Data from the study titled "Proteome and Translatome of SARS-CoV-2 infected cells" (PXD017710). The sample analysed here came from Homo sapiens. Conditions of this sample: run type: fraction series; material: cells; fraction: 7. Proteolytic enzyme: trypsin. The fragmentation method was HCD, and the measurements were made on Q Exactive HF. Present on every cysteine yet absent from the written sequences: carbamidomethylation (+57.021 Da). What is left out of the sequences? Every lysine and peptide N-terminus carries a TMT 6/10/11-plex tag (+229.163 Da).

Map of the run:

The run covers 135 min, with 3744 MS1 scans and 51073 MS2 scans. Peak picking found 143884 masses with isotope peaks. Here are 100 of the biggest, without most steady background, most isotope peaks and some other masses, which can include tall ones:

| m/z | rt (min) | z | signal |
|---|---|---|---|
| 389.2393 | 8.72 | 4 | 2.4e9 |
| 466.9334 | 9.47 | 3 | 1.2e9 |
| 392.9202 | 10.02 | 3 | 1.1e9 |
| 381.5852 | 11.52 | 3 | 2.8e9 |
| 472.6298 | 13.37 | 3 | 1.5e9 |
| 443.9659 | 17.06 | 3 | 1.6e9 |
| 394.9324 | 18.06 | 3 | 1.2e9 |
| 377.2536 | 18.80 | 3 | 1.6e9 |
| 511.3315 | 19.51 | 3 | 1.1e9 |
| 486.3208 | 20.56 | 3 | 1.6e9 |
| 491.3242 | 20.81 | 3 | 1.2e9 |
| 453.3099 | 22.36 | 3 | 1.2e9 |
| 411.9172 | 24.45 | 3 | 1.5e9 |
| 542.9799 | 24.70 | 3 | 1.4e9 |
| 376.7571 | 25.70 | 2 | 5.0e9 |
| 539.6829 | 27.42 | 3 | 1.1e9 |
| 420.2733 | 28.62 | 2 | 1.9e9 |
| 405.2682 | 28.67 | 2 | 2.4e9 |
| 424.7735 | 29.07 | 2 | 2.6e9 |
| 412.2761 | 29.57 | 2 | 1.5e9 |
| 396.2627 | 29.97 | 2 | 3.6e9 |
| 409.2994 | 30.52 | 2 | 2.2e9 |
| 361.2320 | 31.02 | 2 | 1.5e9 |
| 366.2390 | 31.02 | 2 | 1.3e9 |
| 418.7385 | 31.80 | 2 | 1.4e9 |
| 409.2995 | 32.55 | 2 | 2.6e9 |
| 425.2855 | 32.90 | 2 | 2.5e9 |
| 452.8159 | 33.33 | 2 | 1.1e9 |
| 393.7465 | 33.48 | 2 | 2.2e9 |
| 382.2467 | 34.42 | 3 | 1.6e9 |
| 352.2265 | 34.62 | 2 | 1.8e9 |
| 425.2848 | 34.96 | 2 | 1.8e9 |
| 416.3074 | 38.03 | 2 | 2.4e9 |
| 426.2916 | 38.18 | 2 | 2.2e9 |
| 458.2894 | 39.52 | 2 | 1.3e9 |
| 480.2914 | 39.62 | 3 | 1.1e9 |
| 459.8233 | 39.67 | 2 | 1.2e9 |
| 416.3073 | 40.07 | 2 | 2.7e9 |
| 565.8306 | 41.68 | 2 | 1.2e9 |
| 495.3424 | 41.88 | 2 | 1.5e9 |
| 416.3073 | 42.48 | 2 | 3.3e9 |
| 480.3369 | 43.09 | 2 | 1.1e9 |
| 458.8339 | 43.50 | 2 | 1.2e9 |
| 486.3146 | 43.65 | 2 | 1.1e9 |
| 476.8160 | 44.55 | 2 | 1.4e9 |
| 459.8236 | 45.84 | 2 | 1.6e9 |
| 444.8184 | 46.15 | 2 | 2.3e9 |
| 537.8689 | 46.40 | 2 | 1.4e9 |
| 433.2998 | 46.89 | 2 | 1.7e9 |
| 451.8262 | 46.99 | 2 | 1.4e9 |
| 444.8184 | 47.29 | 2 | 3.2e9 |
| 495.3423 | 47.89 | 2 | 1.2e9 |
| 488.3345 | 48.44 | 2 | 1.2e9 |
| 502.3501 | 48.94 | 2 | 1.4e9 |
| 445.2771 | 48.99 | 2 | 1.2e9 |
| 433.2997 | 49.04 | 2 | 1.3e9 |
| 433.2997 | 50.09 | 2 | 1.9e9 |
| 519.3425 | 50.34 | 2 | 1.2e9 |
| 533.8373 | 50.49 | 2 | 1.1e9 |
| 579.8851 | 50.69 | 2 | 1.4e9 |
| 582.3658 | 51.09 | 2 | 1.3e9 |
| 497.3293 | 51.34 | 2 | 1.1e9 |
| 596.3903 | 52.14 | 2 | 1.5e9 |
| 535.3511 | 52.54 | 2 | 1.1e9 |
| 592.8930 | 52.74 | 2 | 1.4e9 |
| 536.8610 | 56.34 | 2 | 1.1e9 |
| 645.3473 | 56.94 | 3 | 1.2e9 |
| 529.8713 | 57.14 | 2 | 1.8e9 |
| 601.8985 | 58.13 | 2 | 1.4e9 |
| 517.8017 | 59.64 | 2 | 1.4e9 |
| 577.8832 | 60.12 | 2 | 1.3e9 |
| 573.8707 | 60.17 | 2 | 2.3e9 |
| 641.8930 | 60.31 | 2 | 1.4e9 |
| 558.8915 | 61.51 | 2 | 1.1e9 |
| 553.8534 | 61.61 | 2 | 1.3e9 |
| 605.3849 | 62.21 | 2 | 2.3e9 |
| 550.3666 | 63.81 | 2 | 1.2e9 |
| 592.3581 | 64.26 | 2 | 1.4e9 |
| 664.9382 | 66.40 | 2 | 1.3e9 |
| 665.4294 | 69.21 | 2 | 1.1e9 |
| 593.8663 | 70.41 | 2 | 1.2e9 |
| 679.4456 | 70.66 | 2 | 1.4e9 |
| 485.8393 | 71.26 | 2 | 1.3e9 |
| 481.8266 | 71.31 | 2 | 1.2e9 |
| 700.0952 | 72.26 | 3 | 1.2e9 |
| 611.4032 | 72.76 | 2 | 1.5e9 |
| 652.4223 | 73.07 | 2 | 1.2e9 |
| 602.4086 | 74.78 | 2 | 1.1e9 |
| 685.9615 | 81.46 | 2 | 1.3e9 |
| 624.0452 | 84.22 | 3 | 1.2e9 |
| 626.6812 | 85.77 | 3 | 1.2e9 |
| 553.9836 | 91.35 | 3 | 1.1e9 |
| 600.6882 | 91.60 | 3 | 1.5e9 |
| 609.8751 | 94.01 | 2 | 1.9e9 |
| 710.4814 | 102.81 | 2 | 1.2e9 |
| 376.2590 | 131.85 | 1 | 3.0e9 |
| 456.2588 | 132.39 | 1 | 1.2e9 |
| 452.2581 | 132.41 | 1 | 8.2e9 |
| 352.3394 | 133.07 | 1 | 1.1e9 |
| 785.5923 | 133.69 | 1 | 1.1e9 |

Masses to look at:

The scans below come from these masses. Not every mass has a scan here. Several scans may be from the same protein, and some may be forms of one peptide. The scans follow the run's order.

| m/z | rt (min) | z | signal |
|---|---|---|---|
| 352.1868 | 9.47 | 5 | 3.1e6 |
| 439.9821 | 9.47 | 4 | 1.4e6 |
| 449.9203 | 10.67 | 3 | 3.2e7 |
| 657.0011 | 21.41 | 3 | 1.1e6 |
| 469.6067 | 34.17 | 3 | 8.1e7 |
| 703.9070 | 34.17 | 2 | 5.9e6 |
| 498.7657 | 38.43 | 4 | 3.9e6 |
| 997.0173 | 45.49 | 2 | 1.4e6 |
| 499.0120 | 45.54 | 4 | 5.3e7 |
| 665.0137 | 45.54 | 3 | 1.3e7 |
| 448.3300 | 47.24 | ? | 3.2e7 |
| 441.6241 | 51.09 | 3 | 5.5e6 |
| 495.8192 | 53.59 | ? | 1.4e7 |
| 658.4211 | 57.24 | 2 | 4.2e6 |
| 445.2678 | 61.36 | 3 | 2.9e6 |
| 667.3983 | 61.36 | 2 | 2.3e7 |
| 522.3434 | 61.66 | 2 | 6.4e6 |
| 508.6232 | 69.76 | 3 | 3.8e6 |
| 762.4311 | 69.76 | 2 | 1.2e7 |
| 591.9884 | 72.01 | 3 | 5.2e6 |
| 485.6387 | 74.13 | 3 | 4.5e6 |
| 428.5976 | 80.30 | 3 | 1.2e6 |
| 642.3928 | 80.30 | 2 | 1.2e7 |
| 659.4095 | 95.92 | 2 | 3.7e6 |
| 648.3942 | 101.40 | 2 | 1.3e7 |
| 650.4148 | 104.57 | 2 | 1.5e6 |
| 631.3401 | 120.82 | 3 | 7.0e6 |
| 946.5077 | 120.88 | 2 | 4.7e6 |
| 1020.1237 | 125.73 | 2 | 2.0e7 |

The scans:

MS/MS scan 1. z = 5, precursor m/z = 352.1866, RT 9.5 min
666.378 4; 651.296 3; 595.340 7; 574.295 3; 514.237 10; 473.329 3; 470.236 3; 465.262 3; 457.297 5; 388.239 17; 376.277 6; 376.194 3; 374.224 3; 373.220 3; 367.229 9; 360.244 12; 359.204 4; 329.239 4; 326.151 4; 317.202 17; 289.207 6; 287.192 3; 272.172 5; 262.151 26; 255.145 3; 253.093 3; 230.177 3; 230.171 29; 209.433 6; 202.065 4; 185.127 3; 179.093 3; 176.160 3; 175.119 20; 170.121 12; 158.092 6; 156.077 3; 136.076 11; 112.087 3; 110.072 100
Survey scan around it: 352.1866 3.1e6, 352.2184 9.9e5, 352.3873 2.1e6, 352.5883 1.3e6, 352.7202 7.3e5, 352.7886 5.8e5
Interpretation: HLDAHTAAHSQSPR (99%)
Peak assignments:
H immonium 110.072
R-17 immonium 112.087
y1-17 158.092
y1 175.119
whole tag 230.171
y2-17 255.145
y2 272.172
y3 359.204
b1 367.229
y4-17 470.236
y5 574.295
b3 595.340
b4 666.378

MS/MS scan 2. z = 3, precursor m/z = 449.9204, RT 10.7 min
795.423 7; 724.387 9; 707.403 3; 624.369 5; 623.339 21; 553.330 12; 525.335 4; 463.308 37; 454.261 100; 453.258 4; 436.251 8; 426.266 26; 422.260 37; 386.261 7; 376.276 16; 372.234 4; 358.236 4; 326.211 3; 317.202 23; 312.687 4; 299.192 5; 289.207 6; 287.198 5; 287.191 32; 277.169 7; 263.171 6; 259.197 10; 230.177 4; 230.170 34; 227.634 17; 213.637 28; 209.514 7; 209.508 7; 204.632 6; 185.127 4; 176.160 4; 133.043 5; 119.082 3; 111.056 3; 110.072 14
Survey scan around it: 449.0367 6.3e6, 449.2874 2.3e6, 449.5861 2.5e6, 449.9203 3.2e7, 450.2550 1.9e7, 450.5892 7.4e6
Interpretation: SHVATCSK (99%)
Peak assignments:
H immonium 110.072
C(cam) immonium 133.043
b2(2+) 227.634
whole tag 230.170
b3(2+) 277.169
a1 289.207
b4(2+) 312.687
b1 317.202
y1 376.276
a2 426.266
b2-18 436.251
b2 454.261
y2 463.308
a3 525.335
b3 553.330
y3 623.339
b4 624.369
b5-18 707.403
y4 724.387
y5 795.423

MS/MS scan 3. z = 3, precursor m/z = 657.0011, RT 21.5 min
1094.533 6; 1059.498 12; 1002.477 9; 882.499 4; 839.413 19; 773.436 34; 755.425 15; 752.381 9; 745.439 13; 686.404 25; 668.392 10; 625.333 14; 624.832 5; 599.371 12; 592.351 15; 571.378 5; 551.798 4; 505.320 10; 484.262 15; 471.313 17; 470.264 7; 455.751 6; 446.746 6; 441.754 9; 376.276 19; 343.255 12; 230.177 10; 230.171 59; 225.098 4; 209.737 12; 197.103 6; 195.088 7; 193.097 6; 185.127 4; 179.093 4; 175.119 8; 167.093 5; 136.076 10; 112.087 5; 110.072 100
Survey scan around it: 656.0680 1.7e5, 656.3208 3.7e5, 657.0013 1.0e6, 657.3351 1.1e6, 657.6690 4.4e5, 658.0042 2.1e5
Interpretation: LQQSSHGYSCSEK (99%)
Peak assignments:
H immonium 110.072
Y immonium 136.076
internal HG-28 167.093
internal HG 195.088
internal SH-28 197.103
internal SH 225.098
whole tag 230.171
b1 343.255
y1 376.276
b6-18(2+) 446.746
b6(2+) 455.751
b2 471.313
b7(2+) 484.262
y2 505.320
a3 571.378
y3 592.351
b3 599.371
b4-18 668.392
b4 686.404
a5 745.439
y4 752.381
b5-18 755.425
b5 773.436
y5 839.413
y6 1002.477
y7 1059.498

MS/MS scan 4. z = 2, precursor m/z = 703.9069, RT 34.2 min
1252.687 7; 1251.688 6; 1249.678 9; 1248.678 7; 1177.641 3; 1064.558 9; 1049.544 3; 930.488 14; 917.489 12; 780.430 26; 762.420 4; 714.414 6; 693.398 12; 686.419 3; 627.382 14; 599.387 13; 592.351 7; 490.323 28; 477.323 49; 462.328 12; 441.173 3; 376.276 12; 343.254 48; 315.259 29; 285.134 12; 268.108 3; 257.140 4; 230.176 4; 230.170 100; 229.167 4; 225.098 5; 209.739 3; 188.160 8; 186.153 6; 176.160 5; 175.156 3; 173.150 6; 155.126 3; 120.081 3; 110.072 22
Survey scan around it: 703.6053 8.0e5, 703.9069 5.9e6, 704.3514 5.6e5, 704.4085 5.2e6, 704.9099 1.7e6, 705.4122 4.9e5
Interpretation: LFHSTDTK (99%)
Peak assignments:
H immonium 110.072
F immonium 120.081
internal HS 225.098
whole tag 230.170
internal FH-28 257.140
internal FH 285.134
a1 315.259
b1 343.254
y1 376.276
internal HSTD 441.173
a2 462.328
y2 477.323
b2 490.323
y3 592.351
a3 599.387
b3 627.382
a4 686.419
y4 693.398
b4 714.414
y5-18 762.420
y5 780.430
y6 917.489
b6 930.488
y7 1064.558

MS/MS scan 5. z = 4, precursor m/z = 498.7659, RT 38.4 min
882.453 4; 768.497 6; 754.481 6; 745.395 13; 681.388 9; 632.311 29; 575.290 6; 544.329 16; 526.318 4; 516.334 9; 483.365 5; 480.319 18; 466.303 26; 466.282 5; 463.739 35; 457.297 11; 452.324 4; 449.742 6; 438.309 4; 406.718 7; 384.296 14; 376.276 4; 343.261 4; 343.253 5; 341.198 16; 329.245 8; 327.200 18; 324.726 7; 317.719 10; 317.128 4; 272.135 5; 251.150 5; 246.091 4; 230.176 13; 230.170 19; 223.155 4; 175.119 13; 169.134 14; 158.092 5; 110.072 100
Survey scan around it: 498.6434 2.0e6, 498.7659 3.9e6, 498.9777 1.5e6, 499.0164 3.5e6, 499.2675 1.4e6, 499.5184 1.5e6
Interpretation: LNSHMNALHLGSQANR (99%)
Peak assignments:
H immonium 110.072
y1-17 158.092
y1 175.119
internal LH-28 223.155
whole tag 230.170
internal MN 246.091
internal LH 251.150
y2-17 272.135
internal MNA 317.128
b4(2+) 341.198
b1 343.253
b5(2+) 406.718
b2 457.297
b6(2+) 463.739
a3 516.334
b3-18 526.318
b3 544.329
y5 575.290
y6 632.311
b4 681.388
y7 745.395
y8 882.453

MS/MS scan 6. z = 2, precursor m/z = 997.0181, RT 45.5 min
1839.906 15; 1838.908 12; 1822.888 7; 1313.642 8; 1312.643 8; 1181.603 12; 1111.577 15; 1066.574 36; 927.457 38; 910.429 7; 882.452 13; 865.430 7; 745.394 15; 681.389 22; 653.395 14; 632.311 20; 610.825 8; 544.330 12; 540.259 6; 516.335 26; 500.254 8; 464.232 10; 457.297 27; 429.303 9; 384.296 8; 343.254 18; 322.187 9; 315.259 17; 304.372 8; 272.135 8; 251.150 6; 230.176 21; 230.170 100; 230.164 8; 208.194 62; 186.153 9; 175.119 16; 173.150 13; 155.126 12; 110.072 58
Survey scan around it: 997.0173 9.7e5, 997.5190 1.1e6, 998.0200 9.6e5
Against scan 5, this peptide measures about 0.99 Da heavier. The peaks in common include that scan's b1, b2, b3, b4, y1, y6, y7 and y8.
Interpretation: LNSHMN[+0.9840]ALHLGSQANR (99%)
Peak assignments:
H immonium 110.072
y1 175.119
whole tag 230.170
internal LH 251.150
y2-17 272.135
a1 315.259
internal ALH 322.187
b1 343.254
a2 429.303
b2 457.297
a3 516.335
b3 544.330
y6 632.311
a4 653.395
b4 681.389
y7 745.394
y8-17 865.430
y8 882.452
b6-17 910.429
b6 927.457
y10 1066.574
b8 1111.577
y11 1181.603
y12 1312.643
y12 isotope 1313.642

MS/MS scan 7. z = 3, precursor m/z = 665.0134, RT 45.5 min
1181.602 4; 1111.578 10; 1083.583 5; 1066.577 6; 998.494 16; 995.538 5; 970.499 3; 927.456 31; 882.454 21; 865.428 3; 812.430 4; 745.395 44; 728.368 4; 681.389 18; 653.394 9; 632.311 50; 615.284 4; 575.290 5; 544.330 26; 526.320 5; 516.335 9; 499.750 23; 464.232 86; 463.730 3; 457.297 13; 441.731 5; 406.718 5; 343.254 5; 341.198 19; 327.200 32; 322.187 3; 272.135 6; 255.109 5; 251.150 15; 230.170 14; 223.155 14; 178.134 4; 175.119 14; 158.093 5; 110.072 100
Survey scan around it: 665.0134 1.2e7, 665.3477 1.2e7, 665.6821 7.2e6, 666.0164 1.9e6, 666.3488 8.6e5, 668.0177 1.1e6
The same neutral mass as scan 6, at another charge and at about the same time. The peaks in common include that scan's b6, b8, y1, y6, y7, y8, y10 and y11.
Interpretation: LNSHMN[+0.9840]ALHLGSQANR (99%)
Peak assignments:
H immonium 110.072
y1-17 158.093
y1 175.119
internal LH-28 223.155
whole tag 230.170
internal LH 251.150
y2-17 272.135
internal ALH 322.187
b4(2+) 341.198
b1 343.254
b5(2+) 406.718
y8(2+) 441.731
b2 457.297
b6(2+) 464.232
b7(2+) 499.750
a3 516.335
b3-18 526.320
b3 544.330
y5 575.290
y6-17 615.284
y6 632.311
a4 653.394
b4 681.389
y7-17 728.368
y7 745.395
b5 812.430
y8-17 865.428
y8 882.454
b6 927.456
a7 970.499
y9 995.538
b7 998.494
y10 1066.577
a8 1083.583
b8 1111.578
y11 1181.602

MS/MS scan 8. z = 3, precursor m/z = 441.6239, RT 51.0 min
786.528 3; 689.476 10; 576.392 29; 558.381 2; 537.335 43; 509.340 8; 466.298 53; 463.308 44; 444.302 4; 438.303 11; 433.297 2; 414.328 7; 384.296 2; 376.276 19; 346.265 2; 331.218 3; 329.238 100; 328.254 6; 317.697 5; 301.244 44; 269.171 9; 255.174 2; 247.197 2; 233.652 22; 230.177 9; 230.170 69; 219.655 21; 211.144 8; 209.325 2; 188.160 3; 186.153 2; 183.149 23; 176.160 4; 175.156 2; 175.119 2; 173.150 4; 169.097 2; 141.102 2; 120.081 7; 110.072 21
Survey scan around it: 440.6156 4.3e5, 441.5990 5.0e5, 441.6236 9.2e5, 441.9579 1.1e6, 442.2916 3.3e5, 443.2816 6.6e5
Interpretation: VHAPLLSK (99%)
Peak assignments:
H immonium 110.072
internal AP-28 141.102
internal AP 169.097
internal PL-28 183.149
internal PL 211.144
whole tag 230.170
b2(2+) 233.652
b3(2+) 269.171
a1 301.244
b4(2+) 317.697
b1 329.238
y1 376.276
a2 438.303
y2 463.308
b2 466.298
a3 509.340
b3 537.335
y3-18 558.381
y3 576.392
y4 689.476
y5 786.528

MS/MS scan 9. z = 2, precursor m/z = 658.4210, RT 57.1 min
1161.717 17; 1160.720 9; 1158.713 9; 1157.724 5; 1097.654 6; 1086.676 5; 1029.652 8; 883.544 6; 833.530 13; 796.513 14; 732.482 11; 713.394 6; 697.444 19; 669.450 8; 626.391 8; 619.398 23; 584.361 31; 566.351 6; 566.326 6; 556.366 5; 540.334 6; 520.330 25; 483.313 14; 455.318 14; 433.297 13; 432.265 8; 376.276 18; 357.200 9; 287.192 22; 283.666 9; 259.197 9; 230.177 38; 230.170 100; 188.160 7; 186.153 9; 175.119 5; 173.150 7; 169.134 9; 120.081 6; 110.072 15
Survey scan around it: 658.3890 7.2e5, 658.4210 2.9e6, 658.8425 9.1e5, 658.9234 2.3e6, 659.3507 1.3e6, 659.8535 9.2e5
Interpretation: GPVTIVSGK (99%)
Peak assignments:
whole tag 230.170
a1 259.197
b1 287.192
y1 376.276
y2 433.297
a3 455.318
b3 483.313
y3 520.330
a4 556.366
b4-18 566.351
b4 584.361
y4 619.398
a5 669.450
b5 697.444
y5 732.482
b6 796.513
y6 833.530
b7 883.544
y8 1029.652

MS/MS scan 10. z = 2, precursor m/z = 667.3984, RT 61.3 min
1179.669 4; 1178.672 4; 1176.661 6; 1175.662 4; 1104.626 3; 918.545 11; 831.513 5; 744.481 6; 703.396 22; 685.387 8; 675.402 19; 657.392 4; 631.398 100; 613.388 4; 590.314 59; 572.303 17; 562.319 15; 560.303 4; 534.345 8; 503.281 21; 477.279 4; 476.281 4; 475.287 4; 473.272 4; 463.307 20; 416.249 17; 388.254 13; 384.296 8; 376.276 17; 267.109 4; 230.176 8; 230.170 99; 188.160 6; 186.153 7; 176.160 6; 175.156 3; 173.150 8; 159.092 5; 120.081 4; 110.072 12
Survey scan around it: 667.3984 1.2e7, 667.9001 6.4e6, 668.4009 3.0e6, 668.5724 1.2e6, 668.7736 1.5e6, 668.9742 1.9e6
Interpretation: WSSIPASK (99%)
Peak assignments:
W immonium 159.092
whole tag 230.170
y1 376.276
a1 388.254
b1 416.249
y2 463.307
a2 475.287
b2 503.281
y3 534.345
a3 562.319
b3-18 572.303
b3 590.314
y4-18 613.388
y4 631.398
a4 675.402
b4-18 685.387
b4 703.396
y5 744.481
y6 831.513
y7 918.545

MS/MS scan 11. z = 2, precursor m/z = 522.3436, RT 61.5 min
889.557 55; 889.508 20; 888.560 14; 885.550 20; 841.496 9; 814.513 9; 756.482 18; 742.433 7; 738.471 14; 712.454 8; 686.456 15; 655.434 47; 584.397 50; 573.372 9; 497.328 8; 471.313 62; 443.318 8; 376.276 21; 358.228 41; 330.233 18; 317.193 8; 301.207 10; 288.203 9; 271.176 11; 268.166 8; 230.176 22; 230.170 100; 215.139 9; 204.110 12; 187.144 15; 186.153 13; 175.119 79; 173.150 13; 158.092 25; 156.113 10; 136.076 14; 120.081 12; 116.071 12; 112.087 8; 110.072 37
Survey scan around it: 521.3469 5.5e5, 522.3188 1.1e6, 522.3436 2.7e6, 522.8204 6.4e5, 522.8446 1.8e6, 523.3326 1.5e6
Interpretation: QLLATLR (99%)
Peak assignments:
R-17 immonium 112.087
y1-17 158.092
y1 175.119
internal TL-28 187.144
internal TL 215.139
whole tag 230.170
y2-17 271.176
y2 288.203
a1 330.233
b1 358.228
a2 443.318
b2 471.313
y5 573.372
b3 584.397
b4 655.434
y6 686.456
b5-18 738.471
b5 756.482

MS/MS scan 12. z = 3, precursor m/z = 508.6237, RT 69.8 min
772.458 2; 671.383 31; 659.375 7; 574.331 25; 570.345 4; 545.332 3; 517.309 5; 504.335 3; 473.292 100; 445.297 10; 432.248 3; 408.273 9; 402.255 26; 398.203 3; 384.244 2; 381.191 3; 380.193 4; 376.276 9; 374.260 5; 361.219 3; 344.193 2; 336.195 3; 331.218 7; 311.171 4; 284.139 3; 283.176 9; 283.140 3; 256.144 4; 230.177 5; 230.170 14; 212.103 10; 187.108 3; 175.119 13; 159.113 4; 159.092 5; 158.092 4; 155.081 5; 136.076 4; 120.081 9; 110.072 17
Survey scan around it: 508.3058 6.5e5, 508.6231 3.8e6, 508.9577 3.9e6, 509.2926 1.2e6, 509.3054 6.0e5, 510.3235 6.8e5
Interpretation: TAAPPWPGGVSVR (99%)
Peak assignments:
internal PG 155.081
y1-17 158.092
W immonium 159.092
internal VS-28 159.113
y1 175.119
internal VS 187.108
internal PGG 212.103
whole tag 230.170
internal PW-28 256.144
internal PW 284.139
internal PGGV 311.171
b1 331.218
y7(2+) 336.195
y3-17 344.193
y3 361.219
a2 374.260
internal PPW 381.191
b2-18 384.244
internal PGGVS 398.203
b2 402.255
a3 445.297
b3 473.292
y5 517.309
b4 570.345
y6 574.331
y7 671.383

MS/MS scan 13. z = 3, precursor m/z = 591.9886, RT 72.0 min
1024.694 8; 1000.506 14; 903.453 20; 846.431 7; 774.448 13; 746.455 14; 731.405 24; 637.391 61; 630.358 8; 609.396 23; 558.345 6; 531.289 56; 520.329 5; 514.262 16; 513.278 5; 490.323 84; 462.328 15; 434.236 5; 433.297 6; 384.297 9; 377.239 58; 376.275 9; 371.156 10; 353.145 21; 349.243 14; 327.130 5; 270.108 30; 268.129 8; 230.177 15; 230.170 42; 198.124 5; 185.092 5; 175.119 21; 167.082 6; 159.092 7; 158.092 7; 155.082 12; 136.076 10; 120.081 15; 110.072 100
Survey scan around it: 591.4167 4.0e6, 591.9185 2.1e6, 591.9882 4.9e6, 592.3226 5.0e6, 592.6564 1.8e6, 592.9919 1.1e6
Interpretation: FLFHPGDTVPSTAR (99%)
Peak assignments:
H immonium 110.072
F immonium 120.081
internal PG 155.082
y1-17 158.092
internal PS-18 167.082
y1 175.119
internal PS 185.092
whole tag 230.170
internal PGD 270.108
a1 349.243
internal PGDT 371.156
b1 377.239
y4 434.236
a2 462.328
b2 490.323
y5-18 513.278
y5-17 514.262
y5 531.289
a3 609.396
y6 630.358
b3 637.391
y7 731.405
a4 746.455
b4 774.448
y8 846.431
y9 903.453
y10 1000.506

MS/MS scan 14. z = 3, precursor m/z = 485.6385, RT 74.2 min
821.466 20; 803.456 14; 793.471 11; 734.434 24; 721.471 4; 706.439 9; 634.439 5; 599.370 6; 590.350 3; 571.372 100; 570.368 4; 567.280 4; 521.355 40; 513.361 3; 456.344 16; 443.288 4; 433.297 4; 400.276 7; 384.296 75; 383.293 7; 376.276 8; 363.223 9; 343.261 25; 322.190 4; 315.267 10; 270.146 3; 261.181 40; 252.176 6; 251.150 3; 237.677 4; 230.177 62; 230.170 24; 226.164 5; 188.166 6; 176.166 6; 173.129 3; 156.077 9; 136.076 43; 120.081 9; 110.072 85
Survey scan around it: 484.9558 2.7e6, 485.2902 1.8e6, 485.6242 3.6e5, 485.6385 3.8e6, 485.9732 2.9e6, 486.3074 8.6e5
Interpretation: no confident match

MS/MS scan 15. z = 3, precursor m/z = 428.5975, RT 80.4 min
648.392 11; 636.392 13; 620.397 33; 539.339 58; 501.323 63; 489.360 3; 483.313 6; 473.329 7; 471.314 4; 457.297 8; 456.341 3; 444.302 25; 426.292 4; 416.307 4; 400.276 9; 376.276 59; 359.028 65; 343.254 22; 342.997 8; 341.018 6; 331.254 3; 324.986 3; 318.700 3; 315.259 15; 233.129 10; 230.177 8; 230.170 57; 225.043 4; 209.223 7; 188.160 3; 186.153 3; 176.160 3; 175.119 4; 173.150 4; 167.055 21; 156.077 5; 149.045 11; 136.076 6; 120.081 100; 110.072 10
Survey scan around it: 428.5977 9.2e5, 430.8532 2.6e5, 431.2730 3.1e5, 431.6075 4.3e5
Interpretation: LTGFPYK (99%)
Peak assignments:
F immonium 120.081
Y immonium 136.076
whole tag 230.170
a1 315.259
y3(2+) 318.700
b1 343.254
y1 376.276
a2 416.307
b2-18 426.292
b2 444.302
a3 473.329
b3-18 483.313
b3 501.323
y2 539.339
a4 620.397
y3 636.392
b4 648.392

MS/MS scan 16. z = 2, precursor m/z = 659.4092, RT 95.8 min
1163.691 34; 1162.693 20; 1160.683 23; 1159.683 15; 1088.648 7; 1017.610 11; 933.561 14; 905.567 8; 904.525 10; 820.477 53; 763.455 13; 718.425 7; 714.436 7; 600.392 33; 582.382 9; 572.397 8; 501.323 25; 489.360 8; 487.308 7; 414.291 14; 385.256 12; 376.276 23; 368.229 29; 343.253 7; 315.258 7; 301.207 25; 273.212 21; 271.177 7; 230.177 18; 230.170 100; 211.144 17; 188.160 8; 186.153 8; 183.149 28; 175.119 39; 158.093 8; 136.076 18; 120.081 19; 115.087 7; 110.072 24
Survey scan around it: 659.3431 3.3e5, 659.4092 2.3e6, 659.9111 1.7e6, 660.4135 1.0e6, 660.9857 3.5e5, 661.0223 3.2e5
Interpretation: ALSVYGLPIR (99%)
Peak assignments:
Y immonium 136.076
y1-17 158.093
y1 175.119
internal LP-28 183.149
internal LP 211.144
whole tag 230.170
y2-17 271.177
a1 273.212
b1 301.207
y3-17 368.229
y3 385.256
b2 414.291
b3 501.323
a4 572.397
b4-18 582.382
b4 600.392
y6 718.425
b5 763.455
b6 820.477
y8 904.525
a7 905.567
b7 933.561
y9 1017.610

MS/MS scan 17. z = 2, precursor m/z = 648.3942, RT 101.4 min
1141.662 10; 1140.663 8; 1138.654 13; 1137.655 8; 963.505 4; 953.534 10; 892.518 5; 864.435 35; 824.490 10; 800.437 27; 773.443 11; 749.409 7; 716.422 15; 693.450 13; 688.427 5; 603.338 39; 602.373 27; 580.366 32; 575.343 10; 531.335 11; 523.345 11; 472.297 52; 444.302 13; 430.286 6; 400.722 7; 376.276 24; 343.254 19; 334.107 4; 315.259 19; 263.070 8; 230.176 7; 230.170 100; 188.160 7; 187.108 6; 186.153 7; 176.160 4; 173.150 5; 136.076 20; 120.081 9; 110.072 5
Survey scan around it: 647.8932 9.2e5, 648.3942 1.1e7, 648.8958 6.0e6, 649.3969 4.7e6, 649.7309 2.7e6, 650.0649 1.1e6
Interpretation: LEMIGFK (99%)
Peak assignments:
F immonium 120.081
whole tag 230.170
a1 315.259
b1 343.254
y1 376.276
a2 444.302
b2 472.297
y2 523.345
a3 575.343
y3 580.366
b3 603.338
a4 688.427
y4 693.450
b4 716.422
b5 773.443
y5 824.490
y6 953.534

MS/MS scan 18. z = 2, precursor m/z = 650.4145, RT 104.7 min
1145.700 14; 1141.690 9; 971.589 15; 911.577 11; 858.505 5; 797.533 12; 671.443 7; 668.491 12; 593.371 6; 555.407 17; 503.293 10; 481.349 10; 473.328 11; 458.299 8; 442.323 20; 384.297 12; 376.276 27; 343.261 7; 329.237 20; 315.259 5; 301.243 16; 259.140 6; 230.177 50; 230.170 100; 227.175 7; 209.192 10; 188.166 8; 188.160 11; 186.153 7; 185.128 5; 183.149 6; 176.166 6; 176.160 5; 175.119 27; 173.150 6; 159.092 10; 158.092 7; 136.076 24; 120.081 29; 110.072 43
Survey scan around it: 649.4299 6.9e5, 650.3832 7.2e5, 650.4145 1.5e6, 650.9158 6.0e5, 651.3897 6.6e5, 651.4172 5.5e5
Interpretation: VILLENLTR (99%)
Peak assignments:
y1-17 158.092
y1 175.119
whole tag 230.170
y2-17 259.140
a1 301.243
b1 329.237
b2 442.323
y4 503.293
b3 555.407
b4 668.491
b5 797.533
y7 858.505
b6 911.577
y8 971.589

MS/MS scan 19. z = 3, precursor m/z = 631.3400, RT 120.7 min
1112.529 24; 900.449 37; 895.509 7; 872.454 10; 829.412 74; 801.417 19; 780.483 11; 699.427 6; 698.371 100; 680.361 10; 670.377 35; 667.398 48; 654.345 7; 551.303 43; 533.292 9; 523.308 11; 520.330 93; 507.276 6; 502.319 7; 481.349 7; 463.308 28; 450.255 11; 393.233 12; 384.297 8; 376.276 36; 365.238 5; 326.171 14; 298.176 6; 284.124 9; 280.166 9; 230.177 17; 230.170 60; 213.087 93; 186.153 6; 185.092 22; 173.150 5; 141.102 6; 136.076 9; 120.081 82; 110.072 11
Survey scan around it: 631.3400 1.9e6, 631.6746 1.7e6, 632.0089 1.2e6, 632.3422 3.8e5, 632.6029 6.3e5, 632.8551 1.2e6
Interpretation: YGTFMAPDLFGSK (99%)
Peak assignments:
F immonium 120.081
Y immonium 136.076
internal PD-28 185.092
internal PD 213.087
whole tag 230.170
internal APD 284.124
internal PDL 326.171
a1 365.238
y1 376.276
b1 393.233
b2 450.255
y2 463.308
y3-18 502.319
y3 520.330
a3 523.308
b3-18 533.292
b3 551.303
y4 667.398
a4 670.377
b4-18 680.361
b4 698.371
y5 780.483
a5 801.417
b5 829.412
a6 872.454
y6 895.509
b6 900.449
b8 1112.529

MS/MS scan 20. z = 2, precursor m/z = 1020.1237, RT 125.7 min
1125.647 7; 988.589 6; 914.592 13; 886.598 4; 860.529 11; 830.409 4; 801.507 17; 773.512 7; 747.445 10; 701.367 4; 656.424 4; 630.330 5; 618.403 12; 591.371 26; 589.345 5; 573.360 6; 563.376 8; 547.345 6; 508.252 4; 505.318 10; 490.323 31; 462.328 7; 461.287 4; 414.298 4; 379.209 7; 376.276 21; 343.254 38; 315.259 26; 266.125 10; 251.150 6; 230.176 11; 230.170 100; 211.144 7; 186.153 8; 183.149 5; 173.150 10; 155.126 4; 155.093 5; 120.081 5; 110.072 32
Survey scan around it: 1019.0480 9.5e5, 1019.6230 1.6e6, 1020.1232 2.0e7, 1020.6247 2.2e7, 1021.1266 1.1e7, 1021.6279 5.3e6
Interpretation: IFTPLLHQIELEK (99%)
Peak assignments:
H immonium 110.072
F immonium 120.081
internal PL-28 183.149
internal PL 211.144
whole tag 230.170
internal LH 251.150
internal HQ 266.125
a1 315.259
b1 343.254
y1 376.276
internal LHQ 379.209
internal PLLH 461.287
a2 462.328
b2 490.323
y2 505.318
internal HQIE 508.252
a3 563.376
b3-18 573.360
internal PLLHQ 589.345
b3 591.371
y3 618.403
y4 747.445
a5 773.512
b5 801.507
y5 860.529
a6 886.598
b6 914.592
y6 988.589
y7 1125.647

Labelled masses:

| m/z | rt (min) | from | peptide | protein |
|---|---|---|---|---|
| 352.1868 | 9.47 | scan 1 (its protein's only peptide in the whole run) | HLDAHTAAHSQSPR | SUN1 (rests on one peptide) |
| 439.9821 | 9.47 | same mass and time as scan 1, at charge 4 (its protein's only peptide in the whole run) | HLDAHTAAHSQSPR | SUN1 (rests on one peptide) |
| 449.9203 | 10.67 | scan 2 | SHVATCSK | RNF114 |
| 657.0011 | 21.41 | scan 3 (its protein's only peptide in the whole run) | LQQSSHGYSCSEK | GPR180 (rests on one peptide) |
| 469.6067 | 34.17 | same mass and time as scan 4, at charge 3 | LFHSTDTK | RNF114 |
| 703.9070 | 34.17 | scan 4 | LFHSTDTK | RNF114 |
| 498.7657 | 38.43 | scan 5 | LNSHMNALHLGSQANR | G6PD |
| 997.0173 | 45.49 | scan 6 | LNSHMN[+0.9840]ALHLGSQANR | G6PD |
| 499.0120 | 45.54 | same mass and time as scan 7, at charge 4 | LNSHMN[+0.9840]ALHLGSQANR | G6PD |
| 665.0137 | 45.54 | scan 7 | LNSHMN[+0.9840]ALHLGSQANR | G6PD |
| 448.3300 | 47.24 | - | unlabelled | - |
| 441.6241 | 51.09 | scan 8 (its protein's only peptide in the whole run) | VHAPLLSK | ARHGAP28 (rests on one peptide) |
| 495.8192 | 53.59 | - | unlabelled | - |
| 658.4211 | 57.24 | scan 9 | GPVTIVSGK | BMS1 |
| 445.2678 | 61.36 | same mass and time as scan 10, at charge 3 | WSSIPASK | RABL6 |
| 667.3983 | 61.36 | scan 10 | WSSIPASK | RABL6 |
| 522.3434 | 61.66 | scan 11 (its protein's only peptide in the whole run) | QLLATLR | RRP8 (rests on one peptide) |
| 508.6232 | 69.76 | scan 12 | TAAPPWPGGVSVR | RABL6 |
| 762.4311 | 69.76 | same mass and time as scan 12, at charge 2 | TAAPPWPGGVSVR | RABL6 |
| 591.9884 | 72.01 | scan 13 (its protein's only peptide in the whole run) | FLFHPGDTVPSTAR | TMEM176B (rests on one peptide) |
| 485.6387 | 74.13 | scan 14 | unlabelled | - |
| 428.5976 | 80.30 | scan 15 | LTGFPYK | BMS1 |
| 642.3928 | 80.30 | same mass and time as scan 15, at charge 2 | LTGFPYK | BMS1 |
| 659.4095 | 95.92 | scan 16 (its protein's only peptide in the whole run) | ALSVYGLPIR | RIOX1 (rests on one peptide) |
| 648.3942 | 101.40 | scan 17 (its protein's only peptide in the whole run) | LEMIGFK | COG2 (rests on one peptide) |
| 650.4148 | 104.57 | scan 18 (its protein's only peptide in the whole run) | VILLENLTR | CUL7 (rests on one peptide) |
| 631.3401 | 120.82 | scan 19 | YGTFMAPDLFGSK | PLA2G4A |
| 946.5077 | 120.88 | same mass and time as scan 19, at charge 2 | YGTFMAPDLFGSK | PLA2G4A |
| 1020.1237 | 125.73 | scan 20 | IFTPLLHQIELEK | G6PD |

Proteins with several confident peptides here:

- Scans 2 and 4: 2 peptides of E3 ubiquitin-protein ligase RNF114 (RNF114, Q9Y508). These scans cover residues 105-112 and 162-169 of its 228 residues.
- Scans 5, 6, 7 and 20: 2 peptides of Glucose-6-phosphate 1-dehydrogenase (G6PD, P11413). These scans cover residues 121-136 and 464-476 of its 515 residues.
- Scans 9 and 15: 2 peptides of Ribosome biogenesis protein BMS1 homolog (BMS1, Q14692). These scans cover residues 116-124 and 1029-1035 of its 1282 residues.
- Scans 10 and 12: 2 peptides of Rab-like protein 6 (RABL6, Q3YEC7). These scans cover residues 498-505 and 515-527 of its 729 residues.